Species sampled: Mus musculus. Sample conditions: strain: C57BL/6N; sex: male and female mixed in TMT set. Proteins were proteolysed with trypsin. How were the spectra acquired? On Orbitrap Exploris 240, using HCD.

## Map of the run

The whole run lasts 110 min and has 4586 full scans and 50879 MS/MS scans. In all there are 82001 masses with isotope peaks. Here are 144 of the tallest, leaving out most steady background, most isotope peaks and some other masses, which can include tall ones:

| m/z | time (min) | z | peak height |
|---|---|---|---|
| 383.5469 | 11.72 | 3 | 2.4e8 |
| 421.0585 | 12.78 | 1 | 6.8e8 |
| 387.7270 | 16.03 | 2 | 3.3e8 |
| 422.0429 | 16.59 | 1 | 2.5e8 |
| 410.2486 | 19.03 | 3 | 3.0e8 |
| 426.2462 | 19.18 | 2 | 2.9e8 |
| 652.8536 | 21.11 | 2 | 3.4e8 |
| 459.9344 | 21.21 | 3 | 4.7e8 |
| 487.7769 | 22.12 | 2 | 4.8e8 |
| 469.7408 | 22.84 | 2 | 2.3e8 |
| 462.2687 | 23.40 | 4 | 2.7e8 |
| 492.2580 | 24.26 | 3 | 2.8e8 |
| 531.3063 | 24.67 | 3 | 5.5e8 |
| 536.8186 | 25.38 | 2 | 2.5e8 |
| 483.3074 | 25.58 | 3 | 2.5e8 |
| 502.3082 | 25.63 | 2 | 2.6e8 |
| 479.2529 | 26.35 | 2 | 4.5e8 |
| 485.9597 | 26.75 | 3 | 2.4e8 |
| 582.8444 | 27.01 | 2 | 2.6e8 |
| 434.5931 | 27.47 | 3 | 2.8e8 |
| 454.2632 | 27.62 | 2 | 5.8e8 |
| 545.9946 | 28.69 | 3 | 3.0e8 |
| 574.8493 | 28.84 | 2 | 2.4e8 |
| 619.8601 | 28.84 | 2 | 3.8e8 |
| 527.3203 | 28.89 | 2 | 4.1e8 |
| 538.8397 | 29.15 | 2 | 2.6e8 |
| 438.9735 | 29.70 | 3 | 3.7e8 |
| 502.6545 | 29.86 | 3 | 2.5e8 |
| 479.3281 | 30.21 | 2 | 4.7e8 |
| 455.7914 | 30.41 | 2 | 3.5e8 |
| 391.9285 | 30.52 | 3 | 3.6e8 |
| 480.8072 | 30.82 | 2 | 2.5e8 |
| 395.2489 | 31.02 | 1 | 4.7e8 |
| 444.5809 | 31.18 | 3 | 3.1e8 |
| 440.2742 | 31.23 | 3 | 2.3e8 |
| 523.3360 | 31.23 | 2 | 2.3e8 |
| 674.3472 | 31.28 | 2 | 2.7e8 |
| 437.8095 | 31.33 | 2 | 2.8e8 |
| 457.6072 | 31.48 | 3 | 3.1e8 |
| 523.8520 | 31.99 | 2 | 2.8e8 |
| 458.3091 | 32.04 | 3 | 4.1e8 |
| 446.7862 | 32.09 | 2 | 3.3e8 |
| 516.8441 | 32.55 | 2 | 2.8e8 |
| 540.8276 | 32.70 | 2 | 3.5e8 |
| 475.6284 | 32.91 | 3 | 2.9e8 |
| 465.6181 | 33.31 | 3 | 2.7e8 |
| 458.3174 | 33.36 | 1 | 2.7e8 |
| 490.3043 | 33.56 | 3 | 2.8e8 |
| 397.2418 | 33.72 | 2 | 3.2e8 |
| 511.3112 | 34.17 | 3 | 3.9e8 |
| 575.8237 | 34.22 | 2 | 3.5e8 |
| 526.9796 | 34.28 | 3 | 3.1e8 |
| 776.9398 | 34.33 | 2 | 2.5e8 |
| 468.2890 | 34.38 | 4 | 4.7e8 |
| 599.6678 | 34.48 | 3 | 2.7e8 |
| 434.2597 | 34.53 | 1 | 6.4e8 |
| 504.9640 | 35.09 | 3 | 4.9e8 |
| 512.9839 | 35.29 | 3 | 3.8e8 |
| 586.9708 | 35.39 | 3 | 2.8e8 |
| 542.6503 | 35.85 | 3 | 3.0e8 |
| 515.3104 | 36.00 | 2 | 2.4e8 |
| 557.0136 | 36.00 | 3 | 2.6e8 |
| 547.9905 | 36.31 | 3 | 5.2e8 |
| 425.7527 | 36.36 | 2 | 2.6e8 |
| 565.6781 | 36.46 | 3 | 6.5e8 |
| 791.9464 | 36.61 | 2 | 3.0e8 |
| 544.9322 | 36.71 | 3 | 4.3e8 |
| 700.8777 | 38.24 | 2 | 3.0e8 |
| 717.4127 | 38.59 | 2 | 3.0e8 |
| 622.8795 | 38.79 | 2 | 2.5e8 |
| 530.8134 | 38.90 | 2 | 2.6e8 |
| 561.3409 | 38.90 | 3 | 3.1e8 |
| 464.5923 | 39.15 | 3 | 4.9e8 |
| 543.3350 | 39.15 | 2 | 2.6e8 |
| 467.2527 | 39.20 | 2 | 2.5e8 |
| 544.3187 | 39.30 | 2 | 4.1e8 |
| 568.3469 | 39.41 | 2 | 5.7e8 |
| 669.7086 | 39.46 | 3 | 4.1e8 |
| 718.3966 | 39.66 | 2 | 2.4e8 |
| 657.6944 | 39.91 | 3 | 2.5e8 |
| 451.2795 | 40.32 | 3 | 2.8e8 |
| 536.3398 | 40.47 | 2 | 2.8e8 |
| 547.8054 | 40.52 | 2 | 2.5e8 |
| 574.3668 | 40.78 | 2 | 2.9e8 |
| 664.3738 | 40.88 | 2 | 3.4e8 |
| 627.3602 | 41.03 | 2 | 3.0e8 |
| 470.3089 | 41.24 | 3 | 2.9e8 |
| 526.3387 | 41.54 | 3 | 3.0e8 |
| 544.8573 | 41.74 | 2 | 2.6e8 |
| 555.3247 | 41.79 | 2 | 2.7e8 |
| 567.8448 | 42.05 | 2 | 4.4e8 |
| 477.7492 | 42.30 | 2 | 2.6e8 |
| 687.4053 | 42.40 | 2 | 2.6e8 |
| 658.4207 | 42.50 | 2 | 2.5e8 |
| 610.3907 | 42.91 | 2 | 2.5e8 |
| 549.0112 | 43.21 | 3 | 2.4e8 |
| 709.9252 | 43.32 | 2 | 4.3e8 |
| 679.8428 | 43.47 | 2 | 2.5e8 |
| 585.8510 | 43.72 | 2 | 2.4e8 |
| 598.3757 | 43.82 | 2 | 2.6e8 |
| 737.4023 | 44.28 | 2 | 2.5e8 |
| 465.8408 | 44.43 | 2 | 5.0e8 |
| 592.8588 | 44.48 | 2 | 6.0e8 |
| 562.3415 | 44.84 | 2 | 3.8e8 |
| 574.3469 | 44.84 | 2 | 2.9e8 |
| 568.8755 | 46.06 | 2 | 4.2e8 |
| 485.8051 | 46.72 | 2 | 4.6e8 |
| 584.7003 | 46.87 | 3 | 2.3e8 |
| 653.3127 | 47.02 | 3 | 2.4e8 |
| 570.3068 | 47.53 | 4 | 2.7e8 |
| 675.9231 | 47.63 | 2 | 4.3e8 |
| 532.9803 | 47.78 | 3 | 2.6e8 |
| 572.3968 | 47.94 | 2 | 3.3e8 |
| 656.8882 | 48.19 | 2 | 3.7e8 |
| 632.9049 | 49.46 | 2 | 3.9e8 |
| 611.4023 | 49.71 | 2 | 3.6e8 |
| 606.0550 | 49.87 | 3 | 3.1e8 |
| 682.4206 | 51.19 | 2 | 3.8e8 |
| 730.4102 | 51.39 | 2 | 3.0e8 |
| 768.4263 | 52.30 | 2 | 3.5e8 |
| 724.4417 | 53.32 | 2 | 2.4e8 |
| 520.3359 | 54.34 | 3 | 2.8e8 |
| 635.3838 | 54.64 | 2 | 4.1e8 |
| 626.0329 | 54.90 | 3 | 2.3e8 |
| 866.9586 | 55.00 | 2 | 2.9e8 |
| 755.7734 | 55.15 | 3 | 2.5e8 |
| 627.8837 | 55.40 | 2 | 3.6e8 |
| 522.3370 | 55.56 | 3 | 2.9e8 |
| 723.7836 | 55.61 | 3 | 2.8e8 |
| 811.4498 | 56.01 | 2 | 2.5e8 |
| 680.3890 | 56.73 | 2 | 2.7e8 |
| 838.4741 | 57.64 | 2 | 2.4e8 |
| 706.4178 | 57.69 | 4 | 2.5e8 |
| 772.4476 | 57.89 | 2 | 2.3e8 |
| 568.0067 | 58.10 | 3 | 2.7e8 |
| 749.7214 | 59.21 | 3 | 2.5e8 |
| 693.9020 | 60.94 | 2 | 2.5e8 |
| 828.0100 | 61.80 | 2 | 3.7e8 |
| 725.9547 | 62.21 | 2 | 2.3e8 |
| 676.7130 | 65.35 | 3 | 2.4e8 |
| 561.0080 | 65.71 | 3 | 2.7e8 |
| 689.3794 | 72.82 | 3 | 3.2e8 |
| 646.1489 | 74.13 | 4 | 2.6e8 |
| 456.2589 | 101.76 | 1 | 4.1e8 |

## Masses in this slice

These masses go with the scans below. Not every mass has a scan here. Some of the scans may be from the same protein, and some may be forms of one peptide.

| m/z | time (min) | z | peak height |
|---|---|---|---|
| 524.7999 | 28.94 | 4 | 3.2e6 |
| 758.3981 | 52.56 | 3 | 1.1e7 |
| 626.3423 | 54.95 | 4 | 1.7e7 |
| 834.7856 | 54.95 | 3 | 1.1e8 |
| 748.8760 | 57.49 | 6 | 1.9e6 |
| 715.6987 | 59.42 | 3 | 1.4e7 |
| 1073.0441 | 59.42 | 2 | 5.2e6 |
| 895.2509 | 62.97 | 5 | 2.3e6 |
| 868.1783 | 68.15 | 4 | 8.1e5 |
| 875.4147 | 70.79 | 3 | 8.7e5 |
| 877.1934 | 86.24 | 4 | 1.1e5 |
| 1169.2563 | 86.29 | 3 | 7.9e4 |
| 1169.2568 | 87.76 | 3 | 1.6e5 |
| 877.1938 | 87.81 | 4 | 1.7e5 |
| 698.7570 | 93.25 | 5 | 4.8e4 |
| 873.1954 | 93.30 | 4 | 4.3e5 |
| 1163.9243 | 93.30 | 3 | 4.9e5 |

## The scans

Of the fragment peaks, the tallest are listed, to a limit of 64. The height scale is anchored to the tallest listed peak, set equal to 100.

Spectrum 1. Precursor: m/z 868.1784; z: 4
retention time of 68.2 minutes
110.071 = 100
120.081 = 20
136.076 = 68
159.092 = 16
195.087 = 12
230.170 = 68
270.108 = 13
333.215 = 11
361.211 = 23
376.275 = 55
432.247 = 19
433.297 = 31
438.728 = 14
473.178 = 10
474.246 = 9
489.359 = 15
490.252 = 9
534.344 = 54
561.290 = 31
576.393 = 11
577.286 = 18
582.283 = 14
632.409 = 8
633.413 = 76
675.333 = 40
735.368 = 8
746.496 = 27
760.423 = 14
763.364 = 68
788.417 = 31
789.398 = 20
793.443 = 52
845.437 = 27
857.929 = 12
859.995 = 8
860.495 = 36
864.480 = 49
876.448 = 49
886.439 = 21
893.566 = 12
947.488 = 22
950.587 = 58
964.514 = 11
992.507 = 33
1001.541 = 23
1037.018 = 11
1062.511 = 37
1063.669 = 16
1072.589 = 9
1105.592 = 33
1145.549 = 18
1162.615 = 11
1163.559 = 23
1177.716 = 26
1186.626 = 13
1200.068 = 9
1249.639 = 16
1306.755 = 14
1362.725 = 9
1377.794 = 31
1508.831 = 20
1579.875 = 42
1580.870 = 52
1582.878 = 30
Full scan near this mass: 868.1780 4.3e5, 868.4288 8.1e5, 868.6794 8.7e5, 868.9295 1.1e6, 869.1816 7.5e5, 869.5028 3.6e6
Peak identities:
- imm(H), 110.071
- y4, 633.413
- imm(Y), 136.076
- b4, 763.364
- intact tag, 230.170
- y1, 376.275
- y3, 534.344
- y5, 793.443
- b5, 876.448
- y6, 864.480
- b7, 1062.511
- y2, 433.297
- y7, 1001.541
- b8, 1163.559
- b6, 947.488
- y14^2, 886.439
- y12^2, 789.398
- b3, 577.286
- b8-H2O, 1145.549
- imm(W), 159.092
- y9, 1186.626
- internal-GH, 195.087
- y13^2, 857.929
- y17^2, 1037.018
- internal-GHYD, 473.178
- b2, 490.252
- a4, 735.368
Likeliest peptide: (+229.16)-EMSWIADTYASTIGHYDINAHAC(+57.02)VTGK(+229.16)
Posterior probability: 95%

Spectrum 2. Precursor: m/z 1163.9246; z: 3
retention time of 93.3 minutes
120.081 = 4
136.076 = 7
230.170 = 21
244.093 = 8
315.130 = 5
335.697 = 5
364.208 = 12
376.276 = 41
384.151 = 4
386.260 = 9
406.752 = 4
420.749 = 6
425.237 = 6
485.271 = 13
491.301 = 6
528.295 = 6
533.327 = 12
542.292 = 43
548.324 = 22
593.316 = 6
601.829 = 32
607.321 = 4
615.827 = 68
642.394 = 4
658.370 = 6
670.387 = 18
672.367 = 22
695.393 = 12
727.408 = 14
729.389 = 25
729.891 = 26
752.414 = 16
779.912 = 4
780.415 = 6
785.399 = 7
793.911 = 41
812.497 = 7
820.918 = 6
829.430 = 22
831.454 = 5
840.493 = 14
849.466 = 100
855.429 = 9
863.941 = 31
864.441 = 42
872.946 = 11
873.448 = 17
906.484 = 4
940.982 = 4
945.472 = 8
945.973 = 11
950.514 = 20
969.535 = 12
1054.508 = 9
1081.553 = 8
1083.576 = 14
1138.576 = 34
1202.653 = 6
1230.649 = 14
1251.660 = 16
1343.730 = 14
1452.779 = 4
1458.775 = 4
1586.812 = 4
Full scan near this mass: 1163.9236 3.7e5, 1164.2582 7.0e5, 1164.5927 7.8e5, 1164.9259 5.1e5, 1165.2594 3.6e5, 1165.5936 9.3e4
Peak identities:
- y6, 849.466
- b9^2, 615.827
- b8^2, 542.292
- b14-H2O^2 13C, 864.441
- b12^2, 793.911
- y1, 376.276
- y9, 1138.576
- b14-H2O^2, 863.941
- b11^2 13C, 729.891
- b11^2, 729.389
- b10^2, 672.367
- y3, 548.324
- b13^2, 829.430
- intact tag, 230.170
- y7, 950.514
- b4, 670.387
- y14^2, 873.448
- y10, 1251.660
- y5, 752.414
- b6, 840.493
- b9, 1230.649
- b10, 1343.730
- b5, 727.408
- b8, 1083.576
- b7^2, 485.271
- b5^2, 364.208
- b3, 533.327
- b7, 969.535
- y4, 695.393
- b15-NH3^2, 945.973
- b14^2, 872.946
- b17-H2O^2, 1054.508
- b2, 386.260
- y8, 1081.553
- b15-H2O^2, 945.472
- internal-EN, 244.093
- imm(Y), 136.076
- b12-NH3^2, 785.399
- a6, 812.497
- b13-NH3^2, 820.918
- b6^2, 420.749
- y2, 491.301
- y6^2, 425.237
- a9, 1202.653
- internal-NEA, 315.130
- b4^2, 335.697
- y6-H2O, 831.454
- a4, 642.394
- b12, 1586.812
- imm(F), 120.081
Likeliest peptide: (+229.16)-GVFHGIENFINEASYMSILGMTPGFGDK(+229.16)
Posterior probability: 99%

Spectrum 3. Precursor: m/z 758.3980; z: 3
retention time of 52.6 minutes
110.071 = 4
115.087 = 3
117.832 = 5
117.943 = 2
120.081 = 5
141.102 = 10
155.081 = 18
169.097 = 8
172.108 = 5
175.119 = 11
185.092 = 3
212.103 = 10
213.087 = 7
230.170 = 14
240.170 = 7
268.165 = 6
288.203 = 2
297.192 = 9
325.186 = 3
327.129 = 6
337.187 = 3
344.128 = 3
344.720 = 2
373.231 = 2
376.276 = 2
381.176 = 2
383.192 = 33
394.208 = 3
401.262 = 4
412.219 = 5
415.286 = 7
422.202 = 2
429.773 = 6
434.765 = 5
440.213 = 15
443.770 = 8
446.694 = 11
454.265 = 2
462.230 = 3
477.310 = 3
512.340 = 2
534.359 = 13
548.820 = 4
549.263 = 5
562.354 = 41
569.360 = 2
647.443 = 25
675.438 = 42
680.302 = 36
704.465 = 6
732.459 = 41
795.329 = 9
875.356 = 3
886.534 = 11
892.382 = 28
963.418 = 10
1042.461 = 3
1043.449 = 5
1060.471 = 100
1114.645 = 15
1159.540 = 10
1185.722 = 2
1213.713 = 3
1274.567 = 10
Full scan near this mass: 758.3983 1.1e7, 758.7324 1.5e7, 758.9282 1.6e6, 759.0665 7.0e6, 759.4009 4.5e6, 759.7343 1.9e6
Peak identities:
- y10, 1060.471
- b4, 675.438
- b5, 732.459
- b3, 562.354
- y6, 680.302
- internal-PGID, 383.192
- y8, 892.382
- a4, 647.443
- internal-GP, 155.081
- b9, 1114.645
- intact tag, 230.170
- a3, 534.359
- y8^2, 446.694
- y1, 175.119
- b7, 886.534
- internal-PA-CO, 141.102
- y12, 1274.567
- y9, 963.418
- y11, 1159.540
- internal-GPG, 212.103
- y7, 795.329
- b7^2, 443.770
- internal-PA, 169.097
- b2, 415.286
- internal-PD, 213.087
- internal-IGP, 268.165
- a5, 704.465
- y5, 549.263
- b7-H2O^2, 434.765
- imm(F), 120.081
- y10-NH3, 1043.449
- b9-H2O^2, 548.820
- b10, 1213.713
- y8-NH3, 875.356
- internal-PDM, 344.128
- y4, 462.230
- internal-IGPG, 325.186
- y10-H2O, 1042.461
- internal-PD-CO, 185.092
- a10, 1185.722
- internal-PAPD, 381.176
Likeliest peptide: K(+229.16)GFIGPGIDVPAPDMSTGER
Posterior probability: 98%

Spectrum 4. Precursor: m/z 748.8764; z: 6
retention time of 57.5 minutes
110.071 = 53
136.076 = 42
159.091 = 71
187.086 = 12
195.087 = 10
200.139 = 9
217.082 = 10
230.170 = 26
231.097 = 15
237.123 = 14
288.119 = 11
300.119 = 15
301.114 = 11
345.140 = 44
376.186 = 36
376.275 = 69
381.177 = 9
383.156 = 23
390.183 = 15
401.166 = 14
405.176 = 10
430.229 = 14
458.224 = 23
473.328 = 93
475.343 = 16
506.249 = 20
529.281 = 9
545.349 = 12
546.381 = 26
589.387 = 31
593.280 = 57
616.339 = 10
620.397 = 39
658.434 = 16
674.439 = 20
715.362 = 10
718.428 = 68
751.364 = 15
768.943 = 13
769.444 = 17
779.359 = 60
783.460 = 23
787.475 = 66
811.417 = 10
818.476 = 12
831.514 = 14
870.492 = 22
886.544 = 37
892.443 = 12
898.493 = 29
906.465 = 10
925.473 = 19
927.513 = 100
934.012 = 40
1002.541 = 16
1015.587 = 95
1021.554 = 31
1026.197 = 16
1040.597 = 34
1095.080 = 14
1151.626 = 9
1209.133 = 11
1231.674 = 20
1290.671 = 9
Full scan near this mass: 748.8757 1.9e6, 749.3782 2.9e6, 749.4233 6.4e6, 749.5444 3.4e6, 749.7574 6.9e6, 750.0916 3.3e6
Peak identities:
- imm(W), 159.091
- b4, 779.359
- b3, 593.280
- imm(H), 110.071
- imm(Y), 136.076
- y16^2, 934.012
- y10, 1021.554
- y15^2, 898.493
- intact tag, 230.170
- b2, 506.249
- y24^3, 925.473
- y13^2 13C, 769.444
- y17^2, 1002.541
- a4, 751.364
- y19^2, 1095.080
- y13^2, 768.943
- b5, 892.443
- y14^2, 818.476
- y21^2, 1209.133
- internal-ADT, 288.119
- b4-CH4SO, 715.362
- y23^3, 906.465
- y8, 811.417
- b3-CH4SO, 529.281
- y22^2, 1290.671
- y20^2, 1151.626
Likeliest peptide: (+229.16)-EM(+15.99)SWIADTYASTIGHYDINAHAC(+57.02)VTGK(+229.16)PISQGGIHGR
Posterior probability: 99%
Another precursor seems to contribute: (+229.16)-TITLEVEPSDTIENVK(+229.16), charge 3, m/z 749.42; its peaks: y1 376.275, y2 475.343, b3 545.349, y3 589.387, b4 658.434, y4 718.428, b5 787.475, y5 831.514, b6 886.544, b7 1015.587, y9 1231.674

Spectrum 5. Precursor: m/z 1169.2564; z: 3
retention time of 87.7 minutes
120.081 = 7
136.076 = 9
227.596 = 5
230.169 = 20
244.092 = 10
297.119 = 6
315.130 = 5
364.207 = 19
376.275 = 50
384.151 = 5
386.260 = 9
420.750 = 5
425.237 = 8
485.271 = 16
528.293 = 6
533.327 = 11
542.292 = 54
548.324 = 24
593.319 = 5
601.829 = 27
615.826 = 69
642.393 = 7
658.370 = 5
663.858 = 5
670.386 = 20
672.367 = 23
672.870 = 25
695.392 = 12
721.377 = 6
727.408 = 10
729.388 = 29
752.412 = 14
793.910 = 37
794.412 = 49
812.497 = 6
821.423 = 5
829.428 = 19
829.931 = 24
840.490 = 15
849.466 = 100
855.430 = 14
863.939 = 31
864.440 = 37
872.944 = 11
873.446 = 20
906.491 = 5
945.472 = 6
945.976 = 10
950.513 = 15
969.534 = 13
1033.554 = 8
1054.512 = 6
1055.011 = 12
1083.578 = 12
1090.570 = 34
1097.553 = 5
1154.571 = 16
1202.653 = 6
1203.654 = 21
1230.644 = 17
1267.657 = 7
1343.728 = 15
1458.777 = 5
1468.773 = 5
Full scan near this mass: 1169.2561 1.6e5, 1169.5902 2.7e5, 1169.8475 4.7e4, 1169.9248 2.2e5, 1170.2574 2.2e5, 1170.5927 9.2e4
Relative to scan 2, the neutral mass is about 16.00 Da heavier. Recurring here: that scan's b14^2, y1, y3, y4, y5, y6, y6^2 and y7. Moved by the same mass: that scan's y8 to 1097.553, y9 to 1154.571, y10 to 1267.657.
Peak identities:
- y6, 849.466
- b9^2, 615.826
- b8^2, 542.292
- y1, 376.275
- b12^2 13C, 794.412
- b12^2, 793.910
- b14-NH3^2, 864.440
- y9-CH4SO, 1090.570
- b14-H2O^2, 863.939
- b11^2, 729.388
- b10^2 13C, 672.870
- y3, 548.324
- b13^2 13C, 829.931
- b10^2, 672.367
- y10-CH4SO, 1203.654
- b14^2 13C, 873.446
- intact tag, 230.169
- b4, 670.386
- b5^2, 364.207
- b13^2, 829.428
- b9, 1230.644
- b7^2, 485.271
- y9, 1154.571
- y7, 950.513
- b6, 840.490
- b10, 1343.728
- y5, 752.412
- b7, 969.534
- b17-H2O^2 13C, 1055.011
- b8, 1083.578
- y4, 695.392
- b14^2, 872.944
- b3, 533.327
- b15-H2O^2 13C, 945.976
- internal-EN, 244.092
- b5, 727.408
- imm(Y), 136.076
- b2, 386.260
- y6^2, 425.237
- y8-CH4SO, 1033.554
- a4, 642.393
- imm(F), 120.081
- y10, 1267.657
- a9, 1202.653
- a6, 812.497
- b15-H2O^2, 945.472
- b17-H2O^2, 1054.512
- internal-NEA-H2O, 297.119
- internal-NEA, 315.130
- y8, 1097.553
- b10-NH3^2, 663.858
- b6^2, 420.750
Likeliest peptide: (+229.16)-GVFHGIENFINEASYMSILGM(+15.99)TPGFGDK(+229.16)
Posterior probability: 99%

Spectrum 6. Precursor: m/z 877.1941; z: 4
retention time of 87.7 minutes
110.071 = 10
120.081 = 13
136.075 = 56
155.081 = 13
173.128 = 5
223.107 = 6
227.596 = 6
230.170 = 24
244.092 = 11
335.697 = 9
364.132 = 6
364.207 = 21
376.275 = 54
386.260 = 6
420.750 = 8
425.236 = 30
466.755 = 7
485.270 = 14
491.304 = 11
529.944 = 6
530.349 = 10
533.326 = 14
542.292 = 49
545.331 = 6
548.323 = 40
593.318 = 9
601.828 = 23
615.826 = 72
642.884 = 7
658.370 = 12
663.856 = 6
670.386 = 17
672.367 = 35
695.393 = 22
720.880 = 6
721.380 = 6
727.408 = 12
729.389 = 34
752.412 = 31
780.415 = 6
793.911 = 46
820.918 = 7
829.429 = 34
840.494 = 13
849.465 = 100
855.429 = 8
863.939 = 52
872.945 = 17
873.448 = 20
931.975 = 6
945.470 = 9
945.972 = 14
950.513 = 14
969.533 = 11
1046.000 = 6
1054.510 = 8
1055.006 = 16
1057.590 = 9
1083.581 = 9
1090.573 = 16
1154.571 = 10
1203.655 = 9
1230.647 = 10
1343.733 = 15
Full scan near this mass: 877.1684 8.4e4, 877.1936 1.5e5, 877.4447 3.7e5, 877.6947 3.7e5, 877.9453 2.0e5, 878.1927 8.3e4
The same neutral mass as scan 5, in a different charge state and at about the same time. Shared peaks include scan 5's y1, y3, y4, y5, y6, y6^2, y7 and y9.
Peak identities:
- y6, 849.465
- b9^2, 615.826
- imm(Y), 136.075
- y1, 376.275
- b14-H2O^2, 863.939
- b8^2, 542.292
- b12^2, 793.911
- y3, 548.323
- b10^2, 672.367
- b13^2, 829.429
- b11^2, 729.389
- y5, 752.412
- y6^2, 425.236
- intact tag, 230.170
- y4, 695.393
- b5^2, 364.207
- b14^2 13C, 873.448
- b14^2, 872.945
- b4, 670.386
- y9-CH4SO, 1090.573
- b17-NH3^2, 1055.006
- b10, 1343.733
- b15-H2O^2 13C, 945.972
- y7, 950.513
- b3, 533.326
- b7^2, 485.270
- internal-PG, 155.081
- b6, 840.494
- imm(F), 120.081
- b5, 727.408
- b7, 969.533
- internal-EN, 244.092
- y2, 491.304
- imm(H), 110.071
- y9, 1154.571
- b9, 1230.647
- b4^2, 335.697
- y10-CH4SO, 1203.655
- b15-H2O^2, 945.470
- b8, 1083.581
- b17-H2O^2, 1054.510
- b6^2, 420.750
- y7-H2O^2, 466.755
- b13-NH3^2, 820.918
- b11-NH3^2 13C, 721.380
- b11-NH3^2, 720.880
- b10-NH3^2, 663.856
- b2, 386.260
Likeliest peptide: (+229.16)-GVFHGIENFINEASYMSILGM(+15.99)TPGFGDK(+229.16)
Posterior probability: 90%
Lower-ranked matches: (+229.16)-GVFHGIENFINEASYM(+15.99)SILGMTPGFGDK(+229.16) [10%]
These differ only in where the modification sits.

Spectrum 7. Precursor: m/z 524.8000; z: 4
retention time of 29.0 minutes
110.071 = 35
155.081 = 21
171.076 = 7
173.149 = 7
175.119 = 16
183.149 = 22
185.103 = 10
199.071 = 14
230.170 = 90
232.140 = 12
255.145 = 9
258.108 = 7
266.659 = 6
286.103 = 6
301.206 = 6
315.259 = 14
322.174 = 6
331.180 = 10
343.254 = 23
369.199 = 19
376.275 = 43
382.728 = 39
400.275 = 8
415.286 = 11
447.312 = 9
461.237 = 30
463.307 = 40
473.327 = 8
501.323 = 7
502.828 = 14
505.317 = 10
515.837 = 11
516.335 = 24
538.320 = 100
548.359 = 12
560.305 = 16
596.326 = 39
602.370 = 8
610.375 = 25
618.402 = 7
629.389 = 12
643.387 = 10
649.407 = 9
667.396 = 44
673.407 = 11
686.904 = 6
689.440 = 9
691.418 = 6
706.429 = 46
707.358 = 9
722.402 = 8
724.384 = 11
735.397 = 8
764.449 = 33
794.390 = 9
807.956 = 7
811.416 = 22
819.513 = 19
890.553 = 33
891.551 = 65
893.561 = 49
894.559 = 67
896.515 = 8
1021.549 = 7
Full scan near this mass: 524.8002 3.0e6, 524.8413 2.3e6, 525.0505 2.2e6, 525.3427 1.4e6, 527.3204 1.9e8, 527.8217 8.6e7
Peak identities:
- b6^2, 538.320
- intact tag, 230.170
- y6, 596.326
- imm(H), 110.071
- b2, 461.237
- internal-TGK(+229.16), 516.335
- y8, 811.416
- y3, 369.199
- b3, 560.305
- y1, 175.119
- y2, 232.140
- y7, 724.384
- y3^2, 185.103
- b8^2, 643.387
- y8-NH3, 794.390
- y7-NH3, 707.358
- b12^2, 807.956
- y10, 1021.549
- b9^2, 686.904
- b1, 301.206
Likeliest peptide: (+229.16)-AC(+57.02)VTGK(+229.16)PISQGGIHGR
Posterior probability: 99%

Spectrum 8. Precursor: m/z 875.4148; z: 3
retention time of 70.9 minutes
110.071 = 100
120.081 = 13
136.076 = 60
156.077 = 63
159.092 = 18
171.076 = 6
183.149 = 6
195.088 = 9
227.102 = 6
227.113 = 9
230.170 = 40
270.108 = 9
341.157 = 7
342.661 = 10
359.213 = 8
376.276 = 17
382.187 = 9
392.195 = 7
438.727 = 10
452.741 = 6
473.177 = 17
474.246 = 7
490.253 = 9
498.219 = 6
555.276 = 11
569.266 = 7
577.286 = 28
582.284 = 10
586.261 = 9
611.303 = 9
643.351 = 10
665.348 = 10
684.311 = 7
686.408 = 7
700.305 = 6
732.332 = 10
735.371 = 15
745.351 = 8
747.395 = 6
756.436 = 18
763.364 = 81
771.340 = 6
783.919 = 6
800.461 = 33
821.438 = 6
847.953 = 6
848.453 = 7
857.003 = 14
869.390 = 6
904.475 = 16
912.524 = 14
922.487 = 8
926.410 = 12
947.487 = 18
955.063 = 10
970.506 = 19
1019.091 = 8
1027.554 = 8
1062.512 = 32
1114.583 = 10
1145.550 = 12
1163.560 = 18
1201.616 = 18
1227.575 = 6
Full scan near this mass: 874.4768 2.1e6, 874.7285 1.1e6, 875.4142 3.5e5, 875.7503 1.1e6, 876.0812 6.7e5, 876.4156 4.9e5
Relative to scan 1, the neutral mass is about 845.46 Da lighter. Shared peaks include that scan's b2, b3, b4, b6, b7 and b8. Shifted by that mass: scan 1's y7 to 156.077 (y1 here), y9 to 341.157 (y3 here).
Peak identities:
- imm(H), 110.071
- b4, 763.364
- y1, 156.077
- imm(Y), 136.076
- intact tag, 230.170
- b7, 1062.512
- b3, 577.286
- b8, 1163.560
- b6, 947.487
- imm(W), 159.092
- internal-GHYD, 473.177
- a4, 735.371
- y8, 926.410
- b8-H2O, 1145.550
- y6, 732.332
- internal-GH, 195.088
- b2, 490.253
- y2, 227.113
- b4-H2O, 745.351
- b1, 359.213
- y5, 569.266
- y3, 341.157
- y11, 1227.575
- y7, 869.390
Likeliest peptide: (+229.16)-EMSWIADTYASTIGHYDINAH
Posterior probability: 99%

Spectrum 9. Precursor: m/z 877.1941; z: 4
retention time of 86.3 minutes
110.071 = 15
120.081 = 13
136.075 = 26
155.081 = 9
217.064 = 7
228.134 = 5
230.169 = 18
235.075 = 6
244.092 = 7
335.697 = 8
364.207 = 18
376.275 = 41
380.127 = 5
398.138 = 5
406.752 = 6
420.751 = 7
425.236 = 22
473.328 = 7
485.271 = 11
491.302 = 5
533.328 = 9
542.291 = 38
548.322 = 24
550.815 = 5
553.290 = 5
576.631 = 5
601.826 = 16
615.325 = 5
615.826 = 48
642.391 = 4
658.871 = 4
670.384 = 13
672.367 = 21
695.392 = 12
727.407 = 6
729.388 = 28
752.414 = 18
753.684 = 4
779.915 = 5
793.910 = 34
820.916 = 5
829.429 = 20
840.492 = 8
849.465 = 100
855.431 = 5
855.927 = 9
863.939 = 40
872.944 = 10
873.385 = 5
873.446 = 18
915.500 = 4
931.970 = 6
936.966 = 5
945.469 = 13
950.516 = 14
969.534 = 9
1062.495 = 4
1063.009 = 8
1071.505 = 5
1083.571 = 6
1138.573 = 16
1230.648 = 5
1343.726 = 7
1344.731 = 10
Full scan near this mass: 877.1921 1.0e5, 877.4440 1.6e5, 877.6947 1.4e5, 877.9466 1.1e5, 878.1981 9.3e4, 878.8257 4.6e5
Same precursor as scan 6. A modification may sit on another residue here, which would move the fragments between the two sites. The peaks in common include scan 6's y1, y2, y3, y4, y5, y6, y6^2 and y7.
Peak identities:
- y6, 849.465
- b9^2, 615.826
- y1, 376.275
- b14-H2O^2, 863.939
- b8^2, 542.291
- b12^2, 793.910
- b11^2, 729.388
- imm(Y), 136.075
- y3, 548.322
- y6^2, 425.236
- b10^2, 672.367
- b13^2, 829.429
- y5, 752.414
- b5^2, 364.207
- intact tag, 230.169
- b14^2 13C, 873.446
- y9, 1138.573
- imm(H), 110.071
- y7, 950.516
- imm(F), 120.081
- b15-H2O^2, 945.469
- b4, 670.384
- y4, 695.392
- b7^2, 485.271
- b14^2, 872.944
- b10 13C, 1344.731
- internal-PG, 155.081
- b7, 969.534
- b3, 533.328
- b4^2, 335.697
- b6, 840.492
- internal-M(+15.99)S-H2O, 217.064
- b10, 1343.726
- b6^2, 420.751
- internal-EN, 244.092
- b5, 727.407
- internal-M(+15.99)S, 235.075
- b8, 1083.571
- internal-SYM(+15.99)-H2O, 380.127
- internal-IN, 228.134
- internal-SYM(+15.99), 398.138
- b9, 1230.648
- y2, 491.302
- b13-NH3^2, 820.916
- b17^2, 1071.505
- a4, 642.391
- b17-H2O^2, 1062.495
Likeliest peptide: (+229.16)-GVFHGIENFINEASYM(+15.99)SILGMTPGFGDK(+229.16)
Posterior probability: 98%

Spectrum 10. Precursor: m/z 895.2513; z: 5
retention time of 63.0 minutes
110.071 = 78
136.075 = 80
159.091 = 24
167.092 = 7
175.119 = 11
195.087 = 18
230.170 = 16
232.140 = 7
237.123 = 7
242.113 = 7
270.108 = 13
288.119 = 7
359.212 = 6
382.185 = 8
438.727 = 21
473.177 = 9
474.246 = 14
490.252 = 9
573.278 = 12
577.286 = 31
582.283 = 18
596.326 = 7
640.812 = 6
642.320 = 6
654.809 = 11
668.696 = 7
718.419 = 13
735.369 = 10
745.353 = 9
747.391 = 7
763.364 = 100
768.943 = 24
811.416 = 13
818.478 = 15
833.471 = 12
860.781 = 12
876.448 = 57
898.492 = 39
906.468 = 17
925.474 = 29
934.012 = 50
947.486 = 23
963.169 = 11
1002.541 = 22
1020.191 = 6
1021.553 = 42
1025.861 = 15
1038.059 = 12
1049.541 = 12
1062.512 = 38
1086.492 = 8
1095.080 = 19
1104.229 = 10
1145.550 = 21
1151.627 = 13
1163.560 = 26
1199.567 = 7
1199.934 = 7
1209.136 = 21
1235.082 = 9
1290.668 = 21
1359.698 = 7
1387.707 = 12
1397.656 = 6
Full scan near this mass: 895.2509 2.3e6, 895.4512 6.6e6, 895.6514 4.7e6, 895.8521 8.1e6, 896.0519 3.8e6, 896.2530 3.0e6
Relative to scan 4, the neutral mass is about 15.99 Da lighter. The peaks in common include scan 4's y16^2, y17^2, y19^2, y20^2, y21^2, y22^2, y23^3 and y24^3. Moved by the same mass: scan 4's b2 to 490.252, b3 to 577.286, b4 to 763.364, b5 to 876.448.
Peak identities:
- b4, 763.364
- imm(Y), 136.075
- imm(H), 110.071
- b5, 876.448
- y16^2, 934.012
- y10, 1021.553
- y15^2, 898.492
- b7, 1062.512
- b3, 577.286
- y24^3, 925.474
- b8, 1163.560
- imm(W), 159.091
- y13^2, 768.943
- b6, 947.486
- y17^2, 1002.541
- b8-H2O, 1145.550
- y22^2, 1290.668
- y21^2, 1209.136
- y19^2, 1095.080
- internal-GH, 195.087
- y23^3, 906.468
- intact tag, 230.170
- y14^2, 818.478
- y27^3, 1025.861
- y12^2, 718.419
- y8, 811.416
- y20^2, 1151.627
- internal-ADT-H2O, 270.108
- y28^3, 1049.541
- y18^2, 1038.059
- y22^3, 860.781
- y24^2, 1387.707
- y25^3, 963.169
- y1, 175.119
- a4, 735.369
- b20^2, 1235.082
- internal-GHYD, 473.177
- b2, 490.252
- b4-H2O, 745.353
- internal-ADT, 288.119
- y6, 596.326
- internal-GH-CO, 167.092
- y17^3, 668.696
- y2, 232.140
- b19^2, 1199.567
- b1, 359.212
- b10, 1397.656
Likeliest peptide: (+229.16)-EMSWIADTYASTIGHYDINAHAC(+57.02)VTGK(+229.16)PISQGGIHGR
Posterior probability: 99%

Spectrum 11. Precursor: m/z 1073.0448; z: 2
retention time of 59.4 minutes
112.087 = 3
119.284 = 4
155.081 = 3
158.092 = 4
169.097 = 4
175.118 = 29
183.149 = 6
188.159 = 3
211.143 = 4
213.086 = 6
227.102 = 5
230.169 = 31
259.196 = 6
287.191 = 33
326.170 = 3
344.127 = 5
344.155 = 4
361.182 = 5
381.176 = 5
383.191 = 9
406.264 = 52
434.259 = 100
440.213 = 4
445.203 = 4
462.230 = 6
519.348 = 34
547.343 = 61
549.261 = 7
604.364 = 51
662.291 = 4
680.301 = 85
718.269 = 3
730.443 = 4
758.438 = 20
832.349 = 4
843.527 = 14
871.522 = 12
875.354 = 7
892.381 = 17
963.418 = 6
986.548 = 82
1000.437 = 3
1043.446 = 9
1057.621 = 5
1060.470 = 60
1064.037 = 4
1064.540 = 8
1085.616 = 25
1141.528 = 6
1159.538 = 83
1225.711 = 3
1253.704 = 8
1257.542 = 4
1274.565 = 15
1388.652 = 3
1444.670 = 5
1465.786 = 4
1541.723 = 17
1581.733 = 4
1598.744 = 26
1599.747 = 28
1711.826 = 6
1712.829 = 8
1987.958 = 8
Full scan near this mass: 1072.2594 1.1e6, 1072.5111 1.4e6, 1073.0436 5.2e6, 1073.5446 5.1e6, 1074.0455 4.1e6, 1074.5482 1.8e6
Against scan 3, the neutral mass is about 128.10 Da lighter. Recurring here: that scan's y4, y5, y6, y8, y9, y10, y11 and y12. Moved by the same mass: scan 3's b2 to 287.191 (b1 here), b3 to 434.259 (b2 here), b4 to 547.343 (b3 here), b5 to 604.364 (b4 here), b7 to 758.438 (b6 here).
Peak identities:
- b2, 434.259
- y6, 680.301
- y11, 1159.538
- b8, 986.548
- b3, 547.343
- y10, 1060.470
- a2, 406.264
- b4, 604.364
- a3, 519.348
- b1, 287.191
- intact tag, 230.169
- y1, 175.118
- y16 13C, 1599.747
- y16, 1598.744
- b9, 1085.616
- b6, 758.438
- y8, 892.381
- y15, 1541.723
- y12, 1274.565
- a7, 843.527
- b7, 871.522
- internal-PGID, 383.191
- y10-NH3, 1043.446
- b11, 1253.704
- prec-NH3^2, 1064.540
- y17 13C, 1712.829
- y8-NH3, 875.354
- y5, 549.261
- internal-PD, 213.086
- y4, 462.230
- y11-H2O, 1141.528
- y17, 1711.826
- y9, 963.418
- a1, 259.196
- y14, 1444.670
- y3, 361.182
- internal-PAPD, 381.176
- a9, 1057.621
- internal-PDM, 344.127
- b13, 1465.786
- y1-NH3, 158.092
- a6, 730.443
- y3-NH3, 344.155
- internal-PA, 169.097
- y12-NH3, 1257.542
- y4-NH3, 445.203
- y6-H2O, 662.291
- prec-H2O^2, 1064.037
- imm(R-NH3), 112.087
- internal-GP, 155.081
- a11, 1225.711
Likeliest peptide: (+229.16)-GFIGPGIDVPAPDMSTGER
Posterior probability: 99%

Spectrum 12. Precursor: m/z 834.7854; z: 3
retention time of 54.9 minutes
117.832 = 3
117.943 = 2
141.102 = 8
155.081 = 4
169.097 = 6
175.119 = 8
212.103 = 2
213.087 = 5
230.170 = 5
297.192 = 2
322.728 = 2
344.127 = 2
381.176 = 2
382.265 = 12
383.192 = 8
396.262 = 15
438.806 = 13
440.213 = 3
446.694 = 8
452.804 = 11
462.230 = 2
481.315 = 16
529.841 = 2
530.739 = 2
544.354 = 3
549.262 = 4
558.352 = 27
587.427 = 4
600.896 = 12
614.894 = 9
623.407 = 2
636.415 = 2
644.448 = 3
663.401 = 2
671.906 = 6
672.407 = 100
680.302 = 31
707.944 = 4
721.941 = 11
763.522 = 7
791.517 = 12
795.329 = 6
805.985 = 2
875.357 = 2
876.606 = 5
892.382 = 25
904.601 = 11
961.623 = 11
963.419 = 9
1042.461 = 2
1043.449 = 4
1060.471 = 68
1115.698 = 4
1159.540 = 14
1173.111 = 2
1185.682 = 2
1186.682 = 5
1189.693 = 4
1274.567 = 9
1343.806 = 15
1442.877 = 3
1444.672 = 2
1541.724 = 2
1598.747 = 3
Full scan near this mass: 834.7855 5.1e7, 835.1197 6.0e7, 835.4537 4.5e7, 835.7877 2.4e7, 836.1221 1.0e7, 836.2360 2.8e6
Against scan 3, the neutral mass is about 229.16 Da heavier. The peaks in common include scan 3's y6, y7, y8, y8^2, y9, y10, y11 and y12. Shifted by that mass: that scan's b2 to 644.448, b3 to 791.517, b4 to 904.601, b5 to 961.623, b7 to 1115.698.
Peak identities:
- b9^2, 672.407
- y10, 1060.471
- y6, 680.302
- b7^2, 558.352
- y8, 892.382
- b5^2, 481.315
- b9, 1343.806
- b3^2, 396.262
- y11, 1159.540
- b3, 791.517
- b4^2, 452.804
- b10^2, 721.941
- b5, 961.623
- b4, 904.601
- y9, 963.419
- b8^2, 614.894
- y12, 1274.567
- y1, 175.119
- y8^2, 446.694
- internal-PGID, 383.192
- internal-PA-CO, 141.102
- a3, 763.522
- y7, 795.329
- internal-PA, 169.097
- a4, 876.606
- internal-PD, 213.087
- intact tag, 230.170
- b1, 587.427
- y5, 549.262
- b7, 1115.698
- internal-GP, 155.081
- y10-NH3, 1043.449
- y16, 1598.747
- b2, 644.448
- b10, 1442.877
- y4, 462.230
- b2^2, 322.728
- b6^2, 529.841
- y8-NH3, 875.357
- y15, 1541.724
- y10-H2O, 1042.461
- internal-PAPD, 381.176
- y14, 1444.672
- internal-PDM, 344.127
- internal-GPG, 212.103
- b9-H2O^2, 663.401
- y10^2, 530.739
- b12^2, 805.985
Likeliest peptide: (+229.16)-K(+229.16)GFIGPGIDVPAPDMSTGER
Posterior probability: 99%

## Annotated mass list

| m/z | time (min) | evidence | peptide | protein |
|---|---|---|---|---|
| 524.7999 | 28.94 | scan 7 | (+229.16)-AC(+57.02)VTGK(+229.16)PISQGGIHGR | Glud1 |
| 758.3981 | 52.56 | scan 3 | K(+229.16)GFIGPGIDVPAPDMSTGER | Glud1 |
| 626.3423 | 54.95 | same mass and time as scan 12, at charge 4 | (+229.16)-K(+229.16)GFIGPGIDVPAPDMSTGER | Glud1 |
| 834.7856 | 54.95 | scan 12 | (+229.16)-K(+229.16)GFIGPGIDVPAPDMSTGER | Glud1 |
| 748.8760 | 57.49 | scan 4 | (+229.16)-EM(+15.99)SWIADTYASTIGHYDINAHAC(+57.02)VTGK(+229.16)PISQGGIHGR | Glud1 |
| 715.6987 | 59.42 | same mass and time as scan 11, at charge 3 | (+229.16)-GFIGPGIDVPAPDMSTGER | Glud1 |
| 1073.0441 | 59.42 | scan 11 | (+229.16)-GFIGPGIDVPAPDMSTGER | Glud1 |
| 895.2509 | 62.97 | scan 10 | (+229.16)-EMSWIADTYASTIGHYDINAHAC(+57.02)VTGK(+229.16)PISQGGIHGR | Glud1 |
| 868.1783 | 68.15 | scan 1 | (+229.16)-EMSWIADTYASTIGHYDINAHAC(+57.02)VTGK(+229.16) | Glud1 |
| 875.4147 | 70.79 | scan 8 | (+229.16)-EMSWIADTYASTIGHYDINAH | Glud1 |
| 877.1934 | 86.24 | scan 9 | (+229.16)-GVFHGIENFINEASYM(+15.99)SILGMTPGFGDK(+229.16) | Glud1 |
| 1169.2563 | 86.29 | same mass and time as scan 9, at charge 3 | (+229.16)-GVFHGIENFINEASYM(+15.99)SILGMTPGFGDK(+229.16) | Glud1 |
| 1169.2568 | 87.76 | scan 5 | (+229.16)-GVFHGIENFINEASYMSILGM(+15.99)TPGFGDK(+229.16) | Glud1 |
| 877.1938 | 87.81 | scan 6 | (+229.16)-GVFHGIENFINEASYMSILGM(+15.99)TPGFGDK(+229.16) (site uncertain) | Glud1 |
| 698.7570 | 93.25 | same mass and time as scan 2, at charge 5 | (+229.16)-GVFHGIENFINEASYMSILGMTPGFGDK(+229.16) | Glud1 |
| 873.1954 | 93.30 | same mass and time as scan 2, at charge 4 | (+229.16)-GVFHGIENFINEASYMSILGMTPGFGDK(+229.16) | Glud1 |
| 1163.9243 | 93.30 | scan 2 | (+229.16)-GVFHGIENFINEASYMSILGMTPGFGDK(+229.16) | Glud1 |

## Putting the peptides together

- Scans 1, 2, 3, 4, 5, 6, 7, 8, 9, 10, 11 and 12: 7 peptides of Glutamate dehydrogenase 1, mitochondrial (Glud1, P26443). These scans cover residues 212-268 and 275-302 of its 558 residues.